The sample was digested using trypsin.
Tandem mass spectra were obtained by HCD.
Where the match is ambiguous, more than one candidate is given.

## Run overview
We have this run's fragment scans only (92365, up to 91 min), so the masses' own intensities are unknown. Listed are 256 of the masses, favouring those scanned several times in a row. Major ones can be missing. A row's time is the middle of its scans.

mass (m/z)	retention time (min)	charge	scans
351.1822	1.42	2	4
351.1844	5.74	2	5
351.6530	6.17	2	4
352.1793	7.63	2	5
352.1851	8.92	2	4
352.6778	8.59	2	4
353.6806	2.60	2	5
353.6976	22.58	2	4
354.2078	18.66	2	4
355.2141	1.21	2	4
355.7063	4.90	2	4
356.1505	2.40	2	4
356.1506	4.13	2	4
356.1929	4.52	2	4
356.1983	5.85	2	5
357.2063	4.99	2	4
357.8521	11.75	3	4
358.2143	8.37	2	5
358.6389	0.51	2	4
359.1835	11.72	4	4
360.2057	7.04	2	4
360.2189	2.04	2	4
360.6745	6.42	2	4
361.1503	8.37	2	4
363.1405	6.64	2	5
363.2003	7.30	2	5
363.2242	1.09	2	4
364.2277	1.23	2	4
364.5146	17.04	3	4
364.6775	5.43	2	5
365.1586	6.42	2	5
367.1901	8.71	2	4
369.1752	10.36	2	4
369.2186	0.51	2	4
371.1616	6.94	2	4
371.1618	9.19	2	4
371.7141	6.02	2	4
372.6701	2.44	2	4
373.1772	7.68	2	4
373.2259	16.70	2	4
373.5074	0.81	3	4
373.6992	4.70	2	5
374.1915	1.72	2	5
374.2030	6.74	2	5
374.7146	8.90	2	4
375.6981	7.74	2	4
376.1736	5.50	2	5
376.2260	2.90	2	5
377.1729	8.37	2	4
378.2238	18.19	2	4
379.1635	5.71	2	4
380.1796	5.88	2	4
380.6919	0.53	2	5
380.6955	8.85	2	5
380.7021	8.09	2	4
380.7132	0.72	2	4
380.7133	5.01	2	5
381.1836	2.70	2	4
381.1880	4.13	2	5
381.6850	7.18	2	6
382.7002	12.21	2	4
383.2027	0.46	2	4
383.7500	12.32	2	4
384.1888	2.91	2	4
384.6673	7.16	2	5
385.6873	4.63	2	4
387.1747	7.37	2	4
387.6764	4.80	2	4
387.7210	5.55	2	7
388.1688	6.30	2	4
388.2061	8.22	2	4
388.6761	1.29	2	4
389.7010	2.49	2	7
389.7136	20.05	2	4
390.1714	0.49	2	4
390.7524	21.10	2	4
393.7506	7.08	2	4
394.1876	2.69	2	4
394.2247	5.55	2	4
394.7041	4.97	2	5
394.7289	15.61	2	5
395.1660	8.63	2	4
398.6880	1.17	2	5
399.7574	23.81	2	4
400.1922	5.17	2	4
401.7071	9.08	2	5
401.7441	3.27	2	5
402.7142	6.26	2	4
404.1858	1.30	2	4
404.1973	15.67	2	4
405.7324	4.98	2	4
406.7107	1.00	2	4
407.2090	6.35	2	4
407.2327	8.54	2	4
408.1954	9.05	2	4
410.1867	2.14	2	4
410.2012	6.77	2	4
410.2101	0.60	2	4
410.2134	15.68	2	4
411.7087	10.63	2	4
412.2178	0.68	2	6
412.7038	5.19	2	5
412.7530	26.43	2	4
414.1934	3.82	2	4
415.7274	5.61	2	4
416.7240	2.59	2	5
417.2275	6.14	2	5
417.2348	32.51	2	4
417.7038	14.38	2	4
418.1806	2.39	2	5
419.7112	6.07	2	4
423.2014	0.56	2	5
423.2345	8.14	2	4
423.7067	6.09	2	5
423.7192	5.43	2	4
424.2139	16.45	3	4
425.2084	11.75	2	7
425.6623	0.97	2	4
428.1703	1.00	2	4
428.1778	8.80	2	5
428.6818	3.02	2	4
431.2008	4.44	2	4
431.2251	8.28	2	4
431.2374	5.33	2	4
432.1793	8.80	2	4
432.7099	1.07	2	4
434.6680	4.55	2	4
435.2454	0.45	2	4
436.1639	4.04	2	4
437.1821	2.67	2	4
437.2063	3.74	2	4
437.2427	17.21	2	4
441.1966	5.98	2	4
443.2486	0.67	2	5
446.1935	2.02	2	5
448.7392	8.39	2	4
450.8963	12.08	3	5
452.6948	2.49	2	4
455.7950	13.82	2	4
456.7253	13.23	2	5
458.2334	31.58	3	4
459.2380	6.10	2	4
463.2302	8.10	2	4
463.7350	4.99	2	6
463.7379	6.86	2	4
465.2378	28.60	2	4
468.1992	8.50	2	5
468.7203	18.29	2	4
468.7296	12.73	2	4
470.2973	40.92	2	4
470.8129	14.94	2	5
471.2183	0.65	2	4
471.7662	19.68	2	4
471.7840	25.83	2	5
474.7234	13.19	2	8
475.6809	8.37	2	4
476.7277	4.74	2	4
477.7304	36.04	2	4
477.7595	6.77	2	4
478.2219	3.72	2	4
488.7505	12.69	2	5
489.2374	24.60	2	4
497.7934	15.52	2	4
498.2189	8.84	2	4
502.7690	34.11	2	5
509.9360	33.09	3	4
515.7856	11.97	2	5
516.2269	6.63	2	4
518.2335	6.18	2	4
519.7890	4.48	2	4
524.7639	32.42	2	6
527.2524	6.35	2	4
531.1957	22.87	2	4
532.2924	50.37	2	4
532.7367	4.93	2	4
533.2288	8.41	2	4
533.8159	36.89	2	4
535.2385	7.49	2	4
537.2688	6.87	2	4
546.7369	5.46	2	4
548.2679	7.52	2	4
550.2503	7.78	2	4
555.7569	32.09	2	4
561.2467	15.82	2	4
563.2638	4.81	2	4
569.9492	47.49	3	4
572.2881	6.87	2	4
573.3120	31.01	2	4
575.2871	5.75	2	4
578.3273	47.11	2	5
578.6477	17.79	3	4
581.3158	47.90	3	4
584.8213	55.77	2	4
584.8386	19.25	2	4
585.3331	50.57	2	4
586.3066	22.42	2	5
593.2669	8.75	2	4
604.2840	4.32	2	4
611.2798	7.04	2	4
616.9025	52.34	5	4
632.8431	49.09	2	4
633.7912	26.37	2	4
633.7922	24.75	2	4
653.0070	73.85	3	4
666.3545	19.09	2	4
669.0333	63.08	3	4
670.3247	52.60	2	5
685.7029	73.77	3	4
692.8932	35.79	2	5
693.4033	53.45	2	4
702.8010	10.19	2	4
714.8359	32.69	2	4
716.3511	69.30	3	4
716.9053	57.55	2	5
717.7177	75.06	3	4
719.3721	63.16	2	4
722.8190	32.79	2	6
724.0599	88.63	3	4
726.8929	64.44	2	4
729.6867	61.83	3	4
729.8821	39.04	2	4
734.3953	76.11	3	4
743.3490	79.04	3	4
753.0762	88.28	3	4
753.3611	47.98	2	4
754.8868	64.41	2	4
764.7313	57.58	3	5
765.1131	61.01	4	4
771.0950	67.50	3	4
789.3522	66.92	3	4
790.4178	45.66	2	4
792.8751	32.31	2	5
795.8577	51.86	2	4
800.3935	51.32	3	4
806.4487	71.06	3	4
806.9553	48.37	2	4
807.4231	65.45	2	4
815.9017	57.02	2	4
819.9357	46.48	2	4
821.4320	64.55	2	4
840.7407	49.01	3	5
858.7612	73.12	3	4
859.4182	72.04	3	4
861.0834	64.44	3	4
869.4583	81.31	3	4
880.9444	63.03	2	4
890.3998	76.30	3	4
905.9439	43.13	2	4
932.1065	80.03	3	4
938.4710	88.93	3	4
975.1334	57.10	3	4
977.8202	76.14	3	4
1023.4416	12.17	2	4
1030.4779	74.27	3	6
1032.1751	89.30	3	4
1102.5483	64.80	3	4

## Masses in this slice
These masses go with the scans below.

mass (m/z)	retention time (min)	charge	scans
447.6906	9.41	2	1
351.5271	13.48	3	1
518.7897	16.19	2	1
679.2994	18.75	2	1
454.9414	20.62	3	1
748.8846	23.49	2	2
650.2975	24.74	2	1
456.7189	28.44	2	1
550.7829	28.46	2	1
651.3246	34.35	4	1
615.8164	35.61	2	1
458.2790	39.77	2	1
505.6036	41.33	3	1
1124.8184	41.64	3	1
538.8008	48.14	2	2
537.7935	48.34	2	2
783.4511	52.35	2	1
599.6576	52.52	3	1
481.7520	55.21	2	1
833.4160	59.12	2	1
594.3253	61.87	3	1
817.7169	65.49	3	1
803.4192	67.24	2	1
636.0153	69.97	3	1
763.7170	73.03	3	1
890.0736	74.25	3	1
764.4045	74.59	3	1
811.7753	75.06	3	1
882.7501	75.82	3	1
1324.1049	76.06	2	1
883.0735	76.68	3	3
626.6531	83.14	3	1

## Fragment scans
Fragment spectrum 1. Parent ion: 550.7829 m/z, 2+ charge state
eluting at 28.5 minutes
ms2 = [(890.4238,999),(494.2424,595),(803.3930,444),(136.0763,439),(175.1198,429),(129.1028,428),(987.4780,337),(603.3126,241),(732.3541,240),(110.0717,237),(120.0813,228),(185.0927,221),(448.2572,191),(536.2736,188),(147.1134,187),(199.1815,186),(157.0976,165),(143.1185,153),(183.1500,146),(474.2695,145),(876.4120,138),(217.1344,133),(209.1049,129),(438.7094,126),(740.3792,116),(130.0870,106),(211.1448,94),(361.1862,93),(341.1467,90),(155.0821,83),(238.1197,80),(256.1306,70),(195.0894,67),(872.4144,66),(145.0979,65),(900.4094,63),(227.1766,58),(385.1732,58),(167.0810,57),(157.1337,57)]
Fragment assignments:
* 157.0976 = internal PS-CO
* 167.0810 = internal PS-H2O
* 175.1198 = y1
* 183.1500 = a2
* 185.0927 = internal PS
* 211.1448 = b2
* 238.1197 = internal PSA-H2O
* 256.1306 = internal PSA
* 361.1862 = y3
* 385.1732 = internal PSAE
* 474.2695 = y4
* 494.2424 = y9++
* 603.3126 = y5
* 732.3541 = y6
* 740.3792 = b7
* 803.3930 = y7
* 872.4144 = y8-H2O
* 890.4238 = y8
* 987.4780 = y9
Candidate sequences:
  IPSAEEIADR 0.99

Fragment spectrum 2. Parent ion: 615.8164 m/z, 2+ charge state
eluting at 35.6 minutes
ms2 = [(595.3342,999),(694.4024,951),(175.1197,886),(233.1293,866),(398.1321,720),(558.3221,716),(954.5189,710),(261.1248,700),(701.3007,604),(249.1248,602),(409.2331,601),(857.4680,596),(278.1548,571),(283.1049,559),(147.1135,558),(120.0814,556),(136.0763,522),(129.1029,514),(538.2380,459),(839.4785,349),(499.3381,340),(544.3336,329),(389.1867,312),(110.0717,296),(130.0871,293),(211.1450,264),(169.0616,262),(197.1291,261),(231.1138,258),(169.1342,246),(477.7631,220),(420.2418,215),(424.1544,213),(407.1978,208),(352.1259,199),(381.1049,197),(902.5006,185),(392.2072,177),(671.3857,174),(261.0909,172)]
Fragment assignments:
* 110.0717 = imm(H)
* 120.0814 = imm(F)
* 136.0763 = imm(Y)
* 175.1197 = y1
* 249.1248 = a2
* 392.2072 = y3-NH3
* 409.2331 = y3
* 477.7631 = y8++
* 595.3342 = y5
* 694.4024 = y6
* 857.4680 = y7
* 954.5189 = y8
Candidate sequences:
  EFPYVSVPHR 0.99

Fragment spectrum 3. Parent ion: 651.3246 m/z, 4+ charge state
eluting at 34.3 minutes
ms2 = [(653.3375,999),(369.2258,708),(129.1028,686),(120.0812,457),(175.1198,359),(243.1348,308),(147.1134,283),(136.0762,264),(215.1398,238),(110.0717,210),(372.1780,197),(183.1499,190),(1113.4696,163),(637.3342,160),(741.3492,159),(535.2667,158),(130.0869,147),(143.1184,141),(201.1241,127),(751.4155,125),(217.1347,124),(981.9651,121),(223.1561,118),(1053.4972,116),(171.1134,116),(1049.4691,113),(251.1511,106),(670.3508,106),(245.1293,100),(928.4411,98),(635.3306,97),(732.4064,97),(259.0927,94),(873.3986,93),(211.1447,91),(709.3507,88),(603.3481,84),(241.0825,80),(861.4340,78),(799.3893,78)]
Fragment assignments:
* 175.1198 = y1
* 535.2667 = y5
* 635.3306 = prec-CH4SO++++
* 637.3342 = y12++
* 670.3508 = b6
* 799.3893 = b7
* 928.4411 = b8
Candidate sequences:
  SRIPTDEESAAATPGKEDVIAM(+15.99)AAR 0.90

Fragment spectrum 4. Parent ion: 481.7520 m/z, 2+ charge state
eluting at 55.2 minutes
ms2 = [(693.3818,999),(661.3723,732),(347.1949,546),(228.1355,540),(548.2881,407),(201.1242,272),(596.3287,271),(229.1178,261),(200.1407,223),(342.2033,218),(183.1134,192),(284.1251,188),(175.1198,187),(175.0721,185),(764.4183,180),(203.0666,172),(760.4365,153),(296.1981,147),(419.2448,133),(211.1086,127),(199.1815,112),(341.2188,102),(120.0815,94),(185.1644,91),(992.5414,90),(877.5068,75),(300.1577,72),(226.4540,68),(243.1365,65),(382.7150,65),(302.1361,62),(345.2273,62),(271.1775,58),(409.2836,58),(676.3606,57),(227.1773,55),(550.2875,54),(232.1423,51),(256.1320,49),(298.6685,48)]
Fragment assignments:
* 175.0721 = a2
* 175.1198 = y1
* 203.0666 = b2
* 271.1775 = y2-NH3
* 284.1251 = b3-H2O
* 302.1361 = b3
* 342.2033 = internal VLE
* 419.2448 = y3
* 548.2881 = y4
* 661.3723 = y5
* 760.4365 = y6
Candidate sequences:
  DSVLEMLR 0.99
Apparently also in the isolation window: LNLLDLAPGGHLGR (3+), giving b2 228.1355, y2 232.1423, b3 341.2188, y3 345.2273, y6 596.3287, y7 693.3818, y8 764.4183, y9 877.5068

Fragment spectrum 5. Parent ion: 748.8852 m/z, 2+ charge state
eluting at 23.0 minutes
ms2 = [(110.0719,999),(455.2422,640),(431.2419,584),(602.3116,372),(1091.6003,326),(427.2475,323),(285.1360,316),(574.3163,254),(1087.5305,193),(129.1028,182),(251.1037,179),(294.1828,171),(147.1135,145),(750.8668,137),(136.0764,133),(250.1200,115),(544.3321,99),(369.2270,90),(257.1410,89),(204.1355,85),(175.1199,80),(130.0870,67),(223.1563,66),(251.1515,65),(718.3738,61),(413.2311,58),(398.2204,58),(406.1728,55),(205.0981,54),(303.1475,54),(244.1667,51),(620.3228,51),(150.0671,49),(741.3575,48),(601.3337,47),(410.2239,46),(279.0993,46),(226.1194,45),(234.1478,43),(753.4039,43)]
Fragment assignments:
* 136.0764 = imm(Y)
* 175.1199 = y1
* 250.1200 = a2
* 369.2270 = y3
* 406.1728 = b3
* 753.4039 = y6
* 1091.6003 = y9
Candidate sequences:
  NYQPQLQQQPPR 0.90

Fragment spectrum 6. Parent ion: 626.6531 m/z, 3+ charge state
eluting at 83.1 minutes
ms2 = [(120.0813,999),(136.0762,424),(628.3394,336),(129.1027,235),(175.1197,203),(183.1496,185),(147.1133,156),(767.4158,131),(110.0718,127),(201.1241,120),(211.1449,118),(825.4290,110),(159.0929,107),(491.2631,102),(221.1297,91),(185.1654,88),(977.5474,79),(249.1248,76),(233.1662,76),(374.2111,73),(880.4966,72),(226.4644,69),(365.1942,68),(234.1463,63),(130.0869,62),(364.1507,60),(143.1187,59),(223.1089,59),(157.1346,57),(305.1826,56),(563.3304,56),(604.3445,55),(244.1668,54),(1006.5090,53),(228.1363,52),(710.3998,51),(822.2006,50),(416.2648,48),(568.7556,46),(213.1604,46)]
Fragment assignments:
* 120.0813 = imm(F)
* 129.1027 = y1-H2O
* 130.0869 = y1-NH3
* 136.0762 = imm(Y)
* 147.1133 = y1
* 159.0929 = imm(W)
* 183.1496 = internal PI-CO
* 211.1449 = internal PI
* 223.1089 = a2
* 228.1363 = internal IN
* 234.1463 = y2
* 305.1826 = y3
* 364.1507 = internal SEF
* 374.2111 = internal PIY
* 491.2631 = y4
* 604.3445 = y5
* 767.4158 = y6
* 880.4966 = y7
* 977.5474 = y8
Candidate sequences:
  YSEFINFPIYLWASK 0.99

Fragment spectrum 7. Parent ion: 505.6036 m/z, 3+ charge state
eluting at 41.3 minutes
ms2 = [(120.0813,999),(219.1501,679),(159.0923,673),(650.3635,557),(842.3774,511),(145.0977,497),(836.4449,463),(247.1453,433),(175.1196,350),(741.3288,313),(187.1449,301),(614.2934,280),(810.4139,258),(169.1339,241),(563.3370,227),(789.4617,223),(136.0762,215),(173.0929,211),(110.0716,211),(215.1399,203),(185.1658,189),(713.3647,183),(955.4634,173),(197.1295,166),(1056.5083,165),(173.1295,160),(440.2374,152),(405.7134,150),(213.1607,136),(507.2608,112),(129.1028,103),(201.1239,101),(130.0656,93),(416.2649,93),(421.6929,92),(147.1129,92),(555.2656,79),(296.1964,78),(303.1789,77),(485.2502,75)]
Fragment assignments:
* 110.0716 = imm(H)
* 120.0813 = imm(F)
* 175.1196 = y1
* 185.1658 = internal VL-CO
* 187.1449 = internal LT-CO
* 197.1295 = internal LT-H2O
* 213.1607 = internal VL
* 215.1399 = internal LT
* 219.1501 = a2
* 247.1453 = b2
* 421.6929 = y7++
* 440.2374 = y3
* 555.2656 = y4
* 741.3288 = y6
* 842.3774 = y7
* 955.4634 = y8
* 1056.5083 = y9
Candidate sequences:
  VFVLTLTGEDQHR 0.98

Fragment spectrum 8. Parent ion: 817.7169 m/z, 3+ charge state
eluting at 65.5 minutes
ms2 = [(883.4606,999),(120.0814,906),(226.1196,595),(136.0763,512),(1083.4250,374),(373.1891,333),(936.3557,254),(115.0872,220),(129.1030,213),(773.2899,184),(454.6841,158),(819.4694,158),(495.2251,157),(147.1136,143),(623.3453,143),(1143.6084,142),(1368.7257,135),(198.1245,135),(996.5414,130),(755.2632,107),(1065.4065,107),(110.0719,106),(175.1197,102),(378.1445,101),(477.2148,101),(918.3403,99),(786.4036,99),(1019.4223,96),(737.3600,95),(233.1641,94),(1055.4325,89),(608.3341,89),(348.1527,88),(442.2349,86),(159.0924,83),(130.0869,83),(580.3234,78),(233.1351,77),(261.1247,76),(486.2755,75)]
Fragment assignments:
* 110.0719 = imm(H)
* 120.0814 = imm(F)
* 129.1030 = y1-H2O
* 130.0869 = y1-NH3
* 136.0763 = imm(Y)
* 147.1136 = y1
* 198.1245 = internal PQ-CO
* 226.1196 = internal PQ
* 261.1247 = internal PY
* 373.1891 = internal FPQ
* 378.1445 = b7-H2O++
* 442.2349 = y7++
* 486.2755 = internal PQFI
* 495.2251 = internal PYSF
* 623.3453 = y5
* 773.2899 = b7
* 786.4036 = y6
* 883.4606 = y7
* 918.3403 = b8-H2O
* 936.3557 = b8
* 996.5414 = y8
* 1019.4223 = b9-CH4SO
* 1055.4325 = a9
* 1065.4065 = b9-H2O
* 1083.4250 = b9
* 1143.6084 = y9
* 1368.7257 = y11
Candidate sequences:
  ETGHSNM(+15.99)YFPQFIPYSFIEK 0.90

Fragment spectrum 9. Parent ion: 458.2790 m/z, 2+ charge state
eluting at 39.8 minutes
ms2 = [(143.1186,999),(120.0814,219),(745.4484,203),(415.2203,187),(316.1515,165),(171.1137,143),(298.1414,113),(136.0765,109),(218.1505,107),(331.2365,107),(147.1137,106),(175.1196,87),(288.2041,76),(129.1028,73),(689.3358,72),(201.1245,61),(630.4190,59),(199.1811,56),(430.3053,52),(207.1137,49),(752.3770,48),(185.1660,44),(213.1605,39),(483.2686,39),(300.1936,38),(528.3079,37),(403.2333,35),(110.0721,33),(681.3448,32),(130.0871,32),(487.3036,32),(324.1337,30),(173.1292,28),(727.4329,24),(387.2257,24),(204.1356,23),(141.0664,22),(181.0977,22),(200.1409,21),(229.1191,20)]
Fragment assignments:
* 129.1028 = y1-H2O
* 130.0871 = y1-NH3
* 143.1186 = a2
* 147.1137 = y1
* 171.1137 = b2
* 185.1660 = internal LV-CO
* 200.1409 = y2-H2O
* 201.1245 = y2-NH3
* 213.1605 = internal LV
* 218.1505 = y2
* 229.1191 = internal ID
* 298.1414 = internal IDS-H2O
* 300.1936 = internal SLV
* 316.1515 = internal IDS
* 331.2365 = y3
* 415.2203 = internal DSLV
* 430.3053 = y4
* 630.4190 = y6
* 727.4329 = y7-H2O
* 745.4484 = y7
Candidate sequences:
  GIDSLVIAK 0.99

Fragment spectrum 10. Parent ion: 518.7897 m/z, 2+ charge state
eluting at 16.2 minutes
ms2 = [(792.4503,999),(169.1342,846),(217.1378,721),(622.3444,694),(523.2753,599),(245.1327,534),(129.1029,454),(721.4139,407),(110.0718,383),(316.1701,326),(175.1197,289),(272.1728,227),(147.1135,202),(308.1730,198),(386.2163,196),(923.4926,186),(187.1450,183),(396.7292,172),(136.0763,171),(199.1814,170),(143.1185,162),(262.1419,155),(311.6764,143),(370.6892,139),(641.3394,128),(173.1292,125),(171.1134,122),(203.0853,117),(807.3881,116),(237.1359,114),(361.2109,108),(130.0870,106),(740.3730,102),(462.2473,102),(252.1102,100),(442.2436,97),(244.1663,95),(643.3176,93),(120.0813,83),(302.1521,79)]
Fragment assignments:
* 110.0718 = imm(H)
* 143.1185 = internal AV-CO
* 171.1134 = internal AV
* 175.1197 = y1
* 203.0853 = internal MA
* 217.1378 = a2
* 237.1359 = internal VH
* 245.1327 = b2
* 252.1102 = internal HN
* 262.1419 = y4++
* 272.1728 = y2
* 302.1521 = internal MAV
* 311.6764 = y5++
* 316.1701 = b3
* 361.2109 = y6++
* 386.2163 = y3
* 396.7292 = y7++
* 462.2473 = y8++
* 523.2753 = y4
* 622.3444 = y5
* 721.4139 = y6
* 792.4503 = y7
* 923.4926 = y8
Candidate sequences:
  LMAVVHNPR 0.99

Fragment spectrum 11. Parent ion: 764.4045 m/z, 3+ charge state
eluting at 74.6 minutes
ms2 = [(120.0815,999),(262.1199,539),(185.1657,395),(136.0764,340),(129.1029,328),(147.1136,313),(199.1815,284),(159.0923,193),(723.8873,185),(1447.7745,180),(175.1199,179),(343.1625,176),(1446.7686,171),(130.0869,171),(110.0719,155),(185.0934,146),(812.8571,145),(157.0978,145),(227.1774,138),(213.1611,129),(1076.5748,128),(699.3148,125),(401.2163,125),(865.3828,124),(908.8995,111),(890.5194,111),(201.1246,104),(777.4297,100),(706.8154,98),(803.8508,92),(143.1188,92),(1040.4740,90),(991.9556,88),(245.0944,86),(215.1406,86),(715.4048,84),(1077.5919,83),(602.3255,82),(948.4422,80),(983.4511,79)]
Fragment assignments:
* 120.0815 = imm(F)
* 175.1199 = y1
* 199.1815 = a2
* 227.1774 = b2
* 401.2163 = y3
* 723.8873 = y13++
* 777.4297 = y6
* 890.5194 = y7
* 1076.5748 = y9
* 1446.7686 = y13
* 1447.7745 = y13 13C
Candidate sequences:
  ILENFDIPSSVADLFTKPER 0.45
  ILENFDLPSSVADLFTKPER 0.45

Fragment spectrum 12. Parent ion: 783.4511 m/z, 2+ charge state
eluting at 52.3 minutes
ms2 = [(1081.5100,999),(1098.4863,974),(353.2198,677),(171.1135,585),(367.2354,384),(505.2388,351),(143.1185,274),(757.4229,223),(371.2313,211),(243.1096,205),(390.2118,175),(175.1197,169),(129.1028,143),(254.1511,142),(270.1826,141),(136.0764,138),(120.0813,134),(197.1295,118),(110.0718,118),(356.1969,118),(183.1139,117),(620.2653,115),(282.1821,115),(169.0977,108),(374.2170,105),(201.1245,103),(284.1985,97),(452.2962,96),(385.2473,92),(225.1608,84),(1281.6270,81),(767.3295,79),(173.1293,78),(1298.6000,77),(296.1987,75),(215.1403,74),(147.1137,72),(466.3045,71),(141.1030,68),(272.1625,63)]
Fragment assignments:
* 129.1028 = y1-H2O
* 147.1137 = y1
* 201.1245 = y2-NH3
* 243.1096 = b3
* 272.1625 = y3-NH3
* 356.1969 = b4
* 385.2473 = y4-NH3
* 757.4229 = y8
Candidate sequences:
  NGALILQVPGNSLAAK 0.40

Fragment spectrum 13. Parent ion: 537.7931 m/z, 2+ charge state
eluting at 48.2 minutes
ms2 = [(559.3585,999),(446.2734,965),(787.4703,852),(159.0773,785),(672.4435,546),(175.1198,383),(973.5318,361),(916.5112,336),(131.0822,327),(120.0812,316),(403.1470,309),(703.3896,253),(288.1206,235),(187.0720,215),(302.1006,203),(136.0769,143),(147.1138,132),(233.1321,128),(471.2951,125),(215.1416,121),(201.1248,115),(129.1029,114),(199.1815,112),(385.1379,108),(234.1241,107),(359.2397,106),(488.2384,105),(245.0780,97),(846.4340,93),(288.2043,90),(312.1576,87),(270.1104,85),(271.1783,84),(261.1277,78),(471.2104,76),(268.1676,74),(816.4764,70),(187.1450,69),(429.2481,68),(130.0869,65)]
Fragment assignments:
* 131.0822 = a2
* 159.0773 = b2
* 175.1198 = y1
* 187.0720 = internal GE
* 201.1248 = internal LS
* 245.0780 = internal ED
* 270.1104 = b3-H2O
* 271.1783 = y2-NH3
* 288.1206 = b3
* 288.2043 = y2
* 302.1006 = internal GED
* 359.2397 = y3
* 385.1379 = b4-H2O
* 403.1470 = b4
* 429.2481 = y4-NH3
* 446.2734 = y4
* 559.3585 = y5
* 672.4435 = y6
* 787.4703 = y7
* 916.5112 = y8
* 973.5318 = y9
Candidate sequences:
  TGEDLLSAIR 0.99

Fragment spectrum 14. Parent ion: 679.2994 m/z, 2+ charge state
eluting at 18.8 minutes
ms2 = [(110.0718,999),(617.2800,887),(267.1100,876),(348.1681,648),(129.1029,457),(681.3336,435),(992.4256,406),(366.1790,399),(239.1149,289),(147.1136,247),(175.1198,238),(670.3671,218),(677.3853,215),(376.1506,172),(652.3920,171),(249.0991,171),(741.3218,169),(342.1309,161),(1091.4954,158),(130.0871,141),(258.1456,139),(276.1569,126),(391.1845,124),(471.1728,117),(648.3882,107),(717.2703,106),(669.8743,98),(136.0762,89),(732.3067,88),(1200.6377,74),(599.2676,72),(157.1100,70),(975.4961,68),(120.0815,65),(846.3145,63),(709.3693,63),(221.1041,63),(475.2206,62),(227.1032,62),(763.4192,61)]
Fragment assignments:
* 110.0718 = imm(H)
* 129.1029 = y1-H2O
* 130.0871 = y1-NH3
* 136.0762 = imm(Y)
* 147.1136 = y1
* 227.1032 = internal PE
* 239.1149 = a2
* 249.0991 = b2-H2O
* 258.1456 = y2-H2O
* 267.1100 = b2
* 276.1569 = y2
* 342.1309 = internal DPE
* 348.1681 = b3-H2O
* 366.1790 = b3
* 376.1506 = internal PYD
* 391.1845 = y3
* 471.1728 = internal PEDE
* 475.2206 = internal VPYD
* 599.2676 = y5-H2O
* 617.2800 = y5
* 732.3067 = y6
* 741.3218 = b6
* 992.4256 = y8
* 1091.4954 = y9
Candidate sequences:
  HEVPYDPEDEK 0.99

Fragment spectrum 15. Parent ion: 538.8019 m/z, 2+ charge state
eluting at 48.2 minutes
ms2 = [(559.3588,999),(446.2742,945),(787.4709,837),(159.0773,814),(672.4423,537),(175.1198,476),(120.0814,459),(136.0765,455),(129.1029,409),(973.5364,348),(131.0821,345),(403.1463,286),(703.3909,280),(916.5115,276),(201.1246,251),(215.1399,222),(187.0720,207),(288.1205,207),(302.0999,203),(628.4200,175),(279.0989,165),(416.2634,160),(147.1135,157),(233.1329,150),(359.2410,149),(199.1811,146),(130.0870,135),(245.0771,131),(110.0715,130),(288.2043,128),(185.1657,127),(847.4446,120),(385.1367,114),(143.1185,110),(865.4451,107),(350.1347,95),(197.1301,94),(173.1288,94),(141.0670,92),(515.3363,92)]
Fragment assignments:
* 131.0821 = a2
* 141.0670 = b2-H2O
* 159.0773 = b2
* 173.1288 = internal LS-CO
* 175.1198 = y1
* 187.0720 = internal GE
* 201.1246 = internal LS
* 245.0771 = internal ED
* 288.1205 = b3
* 288.2043 = y2
* 302.0999 = internal GED
* 359.2410 = y3
* 385.1367 = b4-H2O
* 403.1463 = b4
* 446.2742 = y4
* 559.3588 = y5
* 672.4423 = y6
* 787.4709 = y7
* 916.5115 = y8
* 973.5364 = y9
Candidate sequences:
  TGEDLLSAIR selected as M+2 0.90

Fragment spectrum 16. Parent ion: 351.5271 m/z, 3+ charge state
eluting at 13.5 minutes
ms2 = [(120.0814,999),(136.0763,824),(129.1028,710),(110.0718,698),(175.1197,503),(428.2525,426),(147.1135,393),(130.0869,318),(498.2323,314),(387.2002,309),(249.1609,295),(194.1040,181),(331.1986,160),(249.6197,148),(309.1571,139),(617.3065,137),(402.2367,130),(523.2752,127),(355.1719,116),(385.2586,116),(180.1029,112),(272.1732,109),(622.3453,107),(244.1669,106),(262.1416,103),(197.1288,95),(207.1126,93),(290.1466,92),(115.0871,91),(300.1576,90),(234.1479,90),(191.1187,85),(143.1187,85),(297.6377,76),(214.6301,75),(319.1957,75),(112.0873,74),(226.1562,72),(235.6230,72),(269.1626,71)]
Compared with scan 10, this peptide measures about 15.99 Da heavier. Shared peaks include that scan's y1, y2, y4, y4++ and y5.
Fragment assignments:
* 110.0718 = imm(H)
* 112.0873 = imm(R-NH3)
* 175.1197 = y1
* 197.1288 = b2-CH4SO
* 262.1416 = y4++
* 272.1732 = y2
* 523.2752 = y4
* 622.3453 = y5
Candidate sequences:
  LM(+15.99)AVVHNPR 0.99

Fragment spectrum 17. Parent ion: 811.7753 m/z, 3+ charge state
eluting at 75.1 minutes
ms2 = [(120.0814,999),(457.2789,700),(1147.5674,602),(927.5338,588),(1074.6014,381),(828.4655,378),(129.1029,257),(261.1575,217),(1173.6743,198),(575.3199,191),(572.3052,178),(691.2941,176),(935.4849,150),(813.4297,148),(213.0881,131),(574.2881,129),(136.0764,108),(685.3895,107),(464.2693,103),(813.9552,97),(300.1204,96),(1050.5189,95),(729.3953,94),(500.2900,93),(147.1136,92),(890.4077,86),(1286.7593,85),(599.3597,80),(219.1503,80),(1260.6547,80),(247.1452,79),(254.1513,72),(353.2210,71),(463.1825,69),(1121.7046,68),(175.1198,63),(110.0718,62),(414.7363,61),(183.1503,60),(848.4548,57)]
Fragment assignments:
* 120.0814 = imm(F)
* 129.1029 = y1-H2O
* 136.0764 = imm(Y)
* 147.1136 = y1
* 213.0881 = internal PD
* 219.1503 = internal VF-CO
* 247.1452 = internal VF
* 254.1513 = internal PGV
* 261.1575 = y2
* 300.1204 = internal PDS
* 353.2210 = internal PGVV
* 414.7363 = b8++
* 457.2789 = y4
* 463.1825 = internal PDSY
* 464.2693 = b9++
* 500.2900 = internal PGVVF
* 572.3052 = y5
* 574.2881 = y10++
* 575.3199 = b5
* 599.3597 = internal PGVVFV
* 685.3895 = y6
* 691.2941 = internal PDSYID
* 729.3953 = b7
* 828.4655 = b8
* 848.4548 = y7
* 927.5338 = b9
* 935.4849 = y8
* 1050.5189 = y9
* 1074.6014 = b10
* 1147.5674 = y10
* 1173.6743 = b11
* 1260.6547 = y11
* 1286.7593 = b12
Candidate sequences:
  KFEGLPGVVFVLPDSYIDPVNK 0.99

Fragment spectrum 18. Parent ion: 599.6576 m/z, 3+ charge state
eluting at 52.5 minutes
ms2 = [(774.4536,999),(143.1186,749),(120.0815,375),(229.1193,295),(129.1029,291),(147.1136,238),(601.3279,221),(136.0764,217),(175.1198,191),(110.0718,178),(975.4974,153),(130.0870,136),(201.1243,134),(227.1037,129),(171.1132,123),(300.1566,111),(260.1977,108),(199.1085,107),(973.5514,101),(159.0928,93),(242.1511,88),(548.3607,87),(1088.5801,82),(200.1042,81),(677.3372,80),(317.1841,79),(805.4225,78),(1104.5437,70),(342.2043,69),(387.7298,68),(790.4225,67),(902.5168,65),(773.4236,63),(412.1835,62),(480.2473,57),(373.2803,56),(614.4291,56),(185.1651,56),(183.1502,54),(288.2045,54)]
Fragment assignments:
* 110.0718 = imm(H)
* 129.1029 = y1-H2O
* 130.0870 = y1-NH3
* 143.1186 = a2
* 147.1136 = y1
* 171.1132 = b2
* 260.1977 = y2
* 300.1566 = internal DAL
* 373.2803 = y3
* 614.4291 = y5
* 805.4225 = y14-NH3++
Candidate sequences:
  GIQM(+15.99)EHATDALIQLIK 0.90

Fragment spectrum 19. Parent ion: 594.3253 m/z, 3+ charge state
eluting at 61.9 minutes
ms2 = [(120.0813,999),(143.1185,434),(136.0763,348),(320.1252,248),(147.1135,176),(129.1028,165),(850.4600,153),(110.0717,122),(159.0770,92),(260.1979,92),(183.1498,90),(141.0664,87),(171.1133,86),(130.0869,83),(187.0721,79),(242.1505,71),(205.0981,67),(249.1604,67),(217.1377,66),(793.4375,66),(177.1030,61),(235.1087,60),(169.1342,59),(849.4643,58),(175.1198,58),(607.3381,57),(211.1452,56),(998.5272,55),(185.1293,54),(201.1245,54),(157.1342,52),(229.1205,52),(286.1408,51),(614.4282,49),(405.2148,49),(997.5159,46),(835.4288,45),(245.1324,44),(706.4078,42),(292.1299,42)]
Relative to scan 18, this peptide measures about 16.00 Da lighter. Shared peaks include that scan's b2, y1, y2 and y5.
Fragment assignments:
* 110.0717 = imm(H)
* 129.1028 = y1-H2O
* 130.0869 = y1-NH3
* 143.1185 = a2
* 147.1135 = y1
* 171.1133 = b2
* 260.1979 = y2
* 614.4282 = y5
Candidate sequences:
  GIQMEHATDALIQLIK 0.90

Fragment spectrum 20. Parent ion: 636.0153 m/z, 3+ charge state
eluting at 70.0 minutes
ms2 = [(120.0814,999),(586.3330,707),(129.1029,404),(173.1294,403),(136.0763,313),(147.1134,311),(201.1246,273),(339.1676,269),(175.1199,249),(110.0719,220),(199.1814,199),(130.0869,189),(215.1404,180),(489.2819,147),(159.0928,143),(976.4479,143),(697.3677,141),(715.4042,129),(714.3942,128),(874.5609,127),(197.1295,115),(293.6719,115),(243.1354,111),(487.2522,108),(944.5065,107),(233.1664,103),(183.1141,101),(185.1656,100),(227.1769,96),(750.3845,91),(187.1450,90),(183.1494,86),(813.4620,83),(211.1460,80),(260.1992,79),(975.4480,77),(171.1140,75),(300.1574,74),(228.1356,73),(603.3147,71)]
Fragment assignments:
* 120.0814 = imm(F)
* 129.1029 = y1-H2O
* 130.0869 = y1-NH3
* 147.1134 = y1
* 260.1992 = y2
* 300.1574 = internal TPT
* 603.3147 = b6
* 750.3845 = b7
* 944.5065 = y8
Candidate sequences:
  FGVTPTFLVNAEQIEIK 0.90

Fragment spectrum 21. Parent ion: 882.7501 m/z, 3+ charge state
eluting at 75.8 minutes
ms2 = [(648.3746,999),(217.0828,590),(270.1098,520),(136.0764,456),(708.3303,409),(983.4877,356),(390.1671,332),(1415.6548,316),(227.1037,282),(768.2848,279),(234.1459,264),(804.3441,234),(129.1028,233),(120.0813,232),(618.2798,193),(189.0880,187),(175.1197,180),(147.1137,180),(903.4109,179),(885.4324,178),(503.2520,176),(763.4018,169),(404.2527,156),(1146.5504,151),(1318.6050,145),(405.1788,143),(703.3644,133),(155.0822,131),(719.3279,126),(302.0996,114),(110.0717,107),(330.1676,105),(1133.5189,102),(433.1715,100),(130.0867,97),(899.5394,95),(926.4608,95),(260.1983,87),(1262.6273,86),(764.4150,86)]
Fragment assignments:
* 120.0813 = imm(F)
* 129.1028 = y1-H2O
* 130.0867 = y1-NH3
* 136.0764 = imm(Y)
* 147.1137 = y1
* 155.0822 = internal PG
* 189.0880 = a2
* 217.0828 = b2
* 227.1037 = internal PE
* 234.1459 = y2
* 270.1098 = internal PGD
* 330.1676 = b3
* 390.1671 = internal PEY
* 404.2527 = y4
* 433.1715 = internal PGDY
* 503.2520 = internal IPEY
* 648.3746 = y6
* 708.3303 = y13++
* 719.3279 = b6
* 763.4018 = y7
* 926.4608 = y8
* 983.4877 = y9
* 1146.5504 = y10
* 1318.6050 = y12
* 1415.6548 = y13
Candidate sequences:
  SEIPEYLNGEVPGDYGYDPFGLSK 0.99

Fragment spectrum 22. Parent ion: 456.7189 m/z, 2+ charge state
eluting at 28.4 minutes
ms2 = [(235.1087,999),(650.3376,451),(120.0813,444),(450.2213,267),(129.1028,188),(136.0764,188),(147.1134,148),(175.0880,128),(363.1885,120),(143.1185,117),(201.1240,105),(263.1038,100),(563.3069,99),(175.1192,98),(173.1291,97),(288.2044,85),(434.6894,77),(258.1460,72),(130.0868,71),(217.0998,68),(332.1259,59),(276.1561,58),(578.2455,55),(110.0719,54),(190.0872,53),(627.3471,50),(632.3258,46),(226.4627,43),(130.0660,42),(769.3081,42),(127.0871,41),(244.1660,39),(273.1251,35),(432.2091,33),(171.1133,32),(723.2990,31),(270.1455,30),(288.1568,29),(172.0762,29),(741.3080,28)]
Fragment assignments:
* 120.0813 = imm(F)
* 129.1028 = y1-H2O
* 130.0868 = y1-NH3
* 147.1134 = y1
* 173.1291 = internal SL-CO
* 201.1240 = internal SL
* 217.0998 = y4-NH3++
* 235.1087 = a2
* 258.1460 = y2-H2O
* 263.1038 = b2
* 270.1455 = internal SLS-H2O
* 276.1561 = y2
* 288.1568 = internal SLS
* 332.1259 = b3-H2O
* 363.1885 = y3
* 432.2091 = y4-H2O
* 450.2213 = y4
* 563.3069 = y5
* 632.3258 = y6-H2O
* 650.3376 = y6
Candidate sequences:
  DFSLSSEK 0.99

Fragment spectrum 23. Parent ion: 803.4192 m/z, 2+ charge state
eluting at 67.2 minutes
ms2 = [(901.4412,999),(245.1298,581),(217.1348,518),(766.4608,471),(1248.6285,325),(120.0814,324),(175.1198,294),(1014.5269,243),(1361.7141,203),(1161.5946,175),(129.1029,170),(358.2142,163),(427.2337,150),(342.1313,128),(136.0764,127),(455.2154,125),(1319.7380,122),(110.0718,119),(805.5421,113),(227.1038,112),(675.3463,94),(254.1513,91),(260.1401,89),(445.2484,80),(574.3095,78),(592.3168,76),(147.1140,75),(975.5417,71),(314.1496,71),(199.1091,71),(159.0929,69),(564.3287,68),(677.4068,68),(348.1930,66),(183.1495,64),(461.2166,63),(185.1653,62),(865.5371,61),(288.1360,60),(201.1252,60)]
Fragment assignments:
* 120.0814 = imm(F)
* 175.1198 = y1
* 199.1091 = internal PE-CO
* 201.1252 = internal LS
* 217.1348 = a2
* 227.1038 = internal PE
* 245.1298 = b2
* 348.1930 = internal FLS
* 358.2142 = b3
* 427.2337 = b4-H2O
* 445.2484 = b4
* 574.3095 = b5-H2O
* 592.3168 = b5
* 675.3463 = y6
* 901.4412 = y8
* 1014.5269 = y9
* 1161.5946 = y10
* 1248.6285 = y11
* 1361.7141 = y12
Candidate sequences:
  PFLSFLPEVQSADR 0.99

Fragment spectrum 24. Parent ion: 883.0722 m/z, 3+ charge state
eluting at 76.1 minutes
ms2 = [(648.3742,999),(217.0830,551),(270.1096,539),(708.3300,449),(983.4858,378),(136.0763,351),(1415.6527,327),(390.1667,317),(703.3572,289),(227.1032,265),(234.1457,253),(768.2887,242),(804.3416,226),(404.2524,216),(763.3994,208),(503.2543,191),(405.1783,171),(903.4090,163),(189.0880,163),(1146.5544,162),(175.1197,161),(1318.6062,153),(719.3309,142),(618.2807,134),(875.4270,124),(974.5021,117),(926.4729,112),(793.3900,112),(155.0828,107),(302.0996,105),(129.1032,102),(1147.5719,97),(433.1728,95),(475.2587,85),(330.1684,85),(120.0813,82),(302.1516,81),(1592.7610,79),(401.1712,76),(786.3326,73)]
Compared with scan 21, the neutral mass is about 0.97 Da heavier. Recurring here: that scan's y6, y7, y8, y9, y10, y12, y13 and y13++.
Fragment assignments:
* 120.0813 = imm(F)
* 129.1032 = y1-H2O
* 136.0763 = imm(Y)
* 155.0828 = internal PG
* 189.0880 = a2
* 217.0830 = b2
* 227.1032 = internal PE
* 234.1457 = y2
* 270.1096 = internal PGD
* 302.0996 = internal N(+0.98)GE
* 302.1516 = internal PFG
* 330.1684 = b3
* 390.1667 = internal PEY
* 401.1712 = internal N(+0.98)GEV
* 404.2524 = y4
* 433.1728 = internal PGDY
* 503.2543 = internal IPEY
* 618.2807 = internal PEYLN(+0.98)
* 648.3742 = y6
* 708.3300 = y13++
* 719.3309 = b6
* 763.3994 = y7
* 926.4729 = y8
* 983.4858 = y9
* 1146.5544 = y10
* 1318.6062 = y12
* 1415.6527 = y13
Candidate sequences:
  SEIPEYLN(+0.98)GEVPGDYGYDPFGLSK 0.90

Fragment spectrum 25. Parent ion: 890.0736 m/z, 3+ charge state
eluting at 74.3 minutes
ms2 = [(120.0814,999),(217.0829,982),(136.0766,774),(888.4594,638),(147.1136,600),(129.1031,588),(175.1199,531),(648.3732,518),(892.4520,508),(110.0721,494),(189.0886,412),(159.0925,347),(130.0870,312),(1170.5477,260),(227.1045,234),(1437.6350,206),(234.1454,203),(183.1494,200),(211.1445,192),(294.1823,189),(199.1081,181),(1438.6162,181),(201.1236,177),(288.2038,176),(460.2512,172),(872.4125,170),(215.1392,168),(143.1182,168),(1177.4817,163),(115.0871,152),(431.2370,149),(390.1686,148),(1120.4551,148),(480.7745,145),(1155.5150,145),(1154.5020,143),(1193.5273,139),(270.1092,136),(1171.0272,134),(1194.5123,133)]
Fragment assignments:
* 120.0814 = imm(F)
* 129.1031 = y1-H2O
* 130.0870 = y1-NH3
* 136.0766 = imm(Y)
* 147.1136 = y1
* 183.1494 = internal IP-CO
* 189.0886 = a2
* 199.1081 = internal PE-CO
* 201.1236 = internal LS
* 211.1445 = internal IP
* 217.0829 = b2
* 227.1045 = internal PE
* 234.1454 = y2
* 390.1686 = internal PEY
* 648.3732 = y6
* 1437.6350 = y13
Candidate sequences:
  SEIPEYLNGEVPGDYGYDPFGLSK plus a sodium ion in place of a proton (+21.982 Da), site not determined 0.40

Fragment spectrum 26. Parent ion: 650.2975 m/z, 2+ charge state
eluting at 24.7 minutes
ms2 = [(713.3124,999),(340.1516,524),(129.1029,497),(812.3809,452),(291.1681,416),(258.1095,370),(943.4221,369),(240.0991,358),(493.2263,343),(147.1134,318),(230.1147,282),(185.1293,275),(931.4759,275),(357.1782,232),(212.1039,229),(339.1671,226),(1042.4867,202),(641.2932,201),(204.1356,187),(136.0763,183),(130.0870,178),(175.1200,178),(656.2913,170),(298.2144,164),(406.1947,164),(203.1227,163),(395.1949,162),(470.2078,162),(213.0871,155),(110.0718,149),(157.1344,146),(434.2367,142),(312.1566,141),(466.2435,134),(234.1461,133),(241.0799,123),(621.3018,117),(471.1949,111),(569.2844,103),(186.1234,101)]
Fragment assignments:
* 129.1029 = y1-H2O
* 130.0870 = y1-NH3
* 136.0763 = imm(Y)
* 147.1134 = y1
* 186.1234 = y2-H2O
* 204.1356 = y2
* 230.1147 = a2
* 240.0991 = b2-H2O
* 241.0799 = b2-NH3
* 258.1095 = b2
* 291.1681 = y3
* 339.1671 = b3-H2O
* 340.1516 = b3-NH3
* 357.1782 = b3
* 406.1947 = y4
* 470.2078 = b4-H2O
* 471.1949 = b4-NH3
* 493.2263 = y5
* 641.2932 = prec-H2O++
* 656.2913 = y6
* 713.3124 = y7
* 812.3809 = y8
* 943.4221 = y9
* 1042.4867 = y10
Candidate sequences:
  QEVMVGYSDSGK 0.99

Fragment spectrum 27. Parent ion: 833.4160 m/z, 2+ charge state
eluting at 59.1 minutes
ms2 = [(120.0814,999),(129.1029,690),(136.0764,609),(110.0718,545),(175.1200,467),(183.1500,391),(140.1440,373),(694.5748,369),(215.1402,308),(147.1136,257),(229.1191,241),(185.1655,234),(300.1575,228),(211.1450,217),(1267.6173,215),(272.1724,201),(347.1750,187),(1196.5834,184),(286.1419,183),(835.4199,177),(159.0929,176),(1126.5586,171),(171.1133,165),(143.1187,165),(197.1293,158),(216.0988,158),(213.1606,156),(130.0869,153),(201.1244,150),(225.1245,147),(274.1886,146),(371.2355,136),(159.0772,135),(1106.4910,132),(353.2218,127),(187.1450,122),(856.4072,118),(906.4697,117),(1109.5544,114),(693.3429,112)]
Fragment assignments:
* 120.0814 = imm(F)
* 129.1029 = y1-H2O
* 130.0869 = y1-NH3
* 147.1136 = y1
* 201.1244 = a2
* 229.1191 = b2
* 286.1419 = internal N(+0.98)AV
* 300.1575 = b3
* 1109.5544 = y10
* 1196.5834 = y11
* 1267.6173 = y12
Candidate sequences:
  LN(+0.98)AVASTFQDAESIAK 0.85

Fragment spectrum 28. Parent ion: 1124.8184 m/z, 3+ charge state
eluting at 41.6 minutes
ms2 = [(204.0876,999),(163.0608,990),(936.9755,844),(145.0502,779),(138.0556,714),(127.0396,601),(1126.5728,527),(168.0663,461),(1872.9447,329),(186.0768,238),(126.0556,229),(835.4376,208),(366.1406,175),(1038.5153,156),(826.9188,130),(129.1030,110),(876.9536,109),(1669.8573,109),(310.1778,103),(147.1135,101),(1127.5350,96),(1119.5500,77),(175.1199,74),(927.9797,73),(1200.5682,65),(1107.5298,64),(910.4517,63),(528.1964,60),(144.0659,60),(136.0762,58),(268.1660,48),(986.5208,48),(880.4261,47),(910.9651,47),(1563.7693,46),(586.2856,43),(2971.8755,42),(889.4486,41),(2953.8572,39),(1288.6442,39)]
Fragment assignments:
* 129.1030 = y1-H2O
* 136.0762 = imm(Y)
* 138.0556 = ox HexNAc fragment
* 144.0659 = ox HexNAc fragment
* 147.1135 = y1
* 168.0663 = ox HexNAc-2H2O
* 186.0768 = ox HexNAc-H2O
* 204.0876 = ox HexNAc
* 268.1660 = b3-H2O
* 310.1778 = y2
* 366.1406 = ox HexHexNAc
* 528.1964 = ox Hex2HexNAc
* 586.2856 = y4
* 835.4376 = Y0++
* 936.9755 = Y1++
* 986.5208 = y8
* 1038.5153 = Y2++
* 1119.5500 = Y3++
* 1200.5682 = Y4++
* 1669.8573 = Y0
* 1872.9447 = Y1
Candidate sequences:
  LTAFN(+1702.58)HSSLLFEYK 0.90

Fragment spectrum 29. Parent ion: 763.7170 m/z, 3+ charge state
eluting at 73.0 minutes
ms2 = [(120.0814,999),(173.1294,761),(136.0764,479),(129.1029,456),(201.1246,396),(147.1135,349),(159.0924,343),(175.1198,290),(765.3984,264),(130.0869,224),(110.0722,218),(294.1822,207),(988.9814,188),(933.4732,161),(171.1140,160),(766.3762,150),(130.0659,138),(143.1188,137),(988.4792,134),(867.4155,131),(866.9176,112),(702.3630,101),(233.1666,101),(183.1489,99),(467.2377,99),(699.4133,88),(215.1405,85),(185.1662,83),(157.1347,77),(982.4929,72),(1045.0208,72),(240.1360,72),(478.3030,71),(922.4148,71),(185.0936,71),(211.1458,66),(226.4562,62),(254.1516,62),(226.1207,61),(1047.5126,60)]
Fragment assignments: nothing assigned
Candidate sequences: unknown

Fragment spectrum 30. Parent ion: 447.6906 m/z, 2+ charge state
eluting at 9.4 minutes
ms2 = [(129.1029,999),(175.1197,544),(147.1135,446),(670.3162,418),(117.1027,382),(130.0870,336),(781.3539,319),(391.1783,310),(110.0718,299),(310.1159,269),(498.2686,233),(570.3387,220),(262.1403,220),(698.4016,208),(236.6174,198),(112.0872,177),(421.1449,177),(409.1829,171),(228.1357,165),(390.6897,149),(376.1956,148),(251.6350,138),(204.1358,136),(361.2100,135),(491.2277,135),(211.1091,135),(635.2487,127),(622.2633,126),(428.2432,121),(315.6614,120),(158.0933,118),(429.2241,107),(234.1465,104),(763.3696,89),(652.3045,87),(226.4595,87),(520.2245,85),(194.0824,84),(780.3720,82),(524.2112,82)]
Fragment assignments:
* 112.0872 = imm(R-NH3)
* 158.0933 = y1-NH3
* 175.1197 = y1
* 376.1956 = y4
* 491.2277 = y5
* 622.2633 = y6
Candidate sequences:
  GSQMDGSGR 0.85

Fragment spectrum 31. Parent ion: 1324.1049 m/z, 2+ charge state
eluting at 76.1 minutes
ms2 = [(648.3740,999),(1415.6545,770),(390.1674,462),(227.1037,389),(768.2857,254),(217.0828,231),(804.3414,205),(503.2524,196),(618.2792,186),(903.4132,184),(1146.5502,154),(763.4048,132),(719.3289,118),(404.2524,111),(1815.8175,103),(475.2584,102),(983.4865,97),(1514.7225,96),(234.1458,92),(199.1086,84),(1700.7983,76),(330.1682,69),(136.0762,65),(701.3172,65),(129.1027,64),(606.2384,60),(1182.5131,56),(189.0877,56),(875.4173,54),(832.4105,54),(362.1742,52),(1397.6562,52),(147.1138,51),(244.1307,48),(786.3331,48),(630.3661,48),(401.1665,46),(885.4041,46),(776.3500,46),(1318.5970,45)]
The same neutral mass as scan 24, at another charge and at about the same time. Recurring here: scan 24's y2, y4, y6, y7, y9, y10, y12 and y13.
Fragment assignments:
* 129.1027 = y1-H2O
* 136.0762 = imm(Y)
* 147.1138 = y1
* 189.0877 = a2
* 199.1086 = internal PE-CO
* 217.0828 = b2
* 227.1037 = internal PE
* 234.1458 = y2
* 330.1682 = b3
* 390.1674 = internal PEY
* 401.1665 = internal N(+0.98)GEV
* 404.2524 = y4
* 503.2524 = internal IPEY
* 618.2792 = internal PEYLN(+0.98)
* 630.3661 = y6-H2O
* 648.3740 = y6
* 701.3172 = b6-H2O
* 719.3289 = b6
* 763.4048 = y7
* 832.4105 = b7
* 983.4865 = y9
* 1146.5502 = y10
* 1318.5970 = y12
* 1415.6545 = y13
* 1514.7225 = y14
* 1700.7983 = y16
* 1815.8175 = y17
Candidate sequences:
  SEIPEYLN(+0.98)GEVPGDYGYDPFGLSK 0.98

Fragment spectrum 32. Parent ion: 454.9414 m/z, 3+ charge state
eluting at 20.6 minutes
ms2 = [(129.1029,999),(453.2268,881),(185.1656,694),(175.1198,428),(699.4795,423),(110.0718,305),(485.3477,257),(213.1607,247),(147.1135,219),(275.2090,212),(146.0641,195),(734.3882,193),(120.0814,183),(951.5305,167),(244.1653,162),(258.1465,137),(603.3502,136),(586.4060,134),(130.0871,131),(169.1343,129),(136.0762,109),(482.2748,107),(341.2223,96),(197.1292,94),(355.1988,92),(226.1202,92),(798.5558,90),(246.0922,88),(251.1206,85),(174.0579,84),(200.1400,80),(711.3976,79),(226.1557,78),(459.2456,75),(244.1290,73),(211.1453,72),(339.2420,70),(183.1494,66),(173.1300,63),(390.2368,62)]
Fragment assignments: nothing assigned
Candidate sequences: unassigned

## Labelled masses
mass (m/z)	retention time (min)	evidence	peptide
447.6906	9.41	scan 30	GSQMDGSGR
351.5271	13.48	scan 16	LM(+15.99)AVVHNPR
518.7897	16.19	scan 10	LMAVVHNPR
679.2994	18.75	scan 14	HEVPYDPEDEK
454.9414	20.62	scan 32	unknown
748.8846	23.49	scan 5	NYQPQLQQQPPR
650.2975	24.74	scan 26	QEVMVGYSDSGK
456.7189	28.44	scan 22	DFSLSSEK
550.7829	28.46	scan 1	IPSAEEIADR
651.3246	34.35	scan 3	SRIPTDEESAAATPGKEDVIAM(+15.99)AAR
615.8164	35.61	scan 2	EFPYVSVPHR
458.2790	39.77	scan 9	GIDSLVIAK
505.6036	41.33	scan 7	VFVLTLTGEDQHR
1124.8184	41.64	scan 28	LTAFN(+1702.58)HSSLLFEYK
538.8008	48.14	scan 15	TGEDLLSAIR selected as M+2
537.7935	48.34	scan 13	TGEDLLSAIR
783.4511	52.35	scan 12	NGALILQVPGNSLAAK (only a guess)
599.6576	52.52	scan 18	GIQM(+15.99)EHATDALIQLIK
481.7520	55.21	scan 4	DSVLEMLR
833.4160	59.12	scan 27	LN(+0.98)AVASTFQDAESIAK
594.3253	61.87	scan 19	GIQMEHATDALIQLIK
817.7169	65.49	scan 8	ETGHSNM(+15.99)YFPQFIPYSFIEK
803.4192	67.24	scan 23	PFLSFLPEVQSADR
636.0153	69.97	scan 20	FGVTPTFLVNAEQIEIK
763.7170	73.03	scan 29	unknown
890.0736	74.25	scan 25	SEIPEYLNGEVPGDYGYDPFGLSK and a sodium ion in place of a proton (+21.982 Da), position not fixed by the fragments (only a guess)
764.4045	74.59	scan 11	ILENFDIPSSVADLFTKPER (I or L uncertain)
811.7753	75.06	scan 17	KFEGLPGVVFVLPDSYIDPVNK
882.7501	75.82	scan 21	SEIPEYLNGEVPGDYGYDPFGLSK
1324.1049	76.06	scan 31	SEIPEYLN(+0.98)GEVPGDYGYDPFGLSK
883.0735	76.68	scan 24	SEIPEYLN(+0.98)GEVPGDYGYDPFGLSK
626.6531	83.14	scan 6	YSEFINFPIYLWASK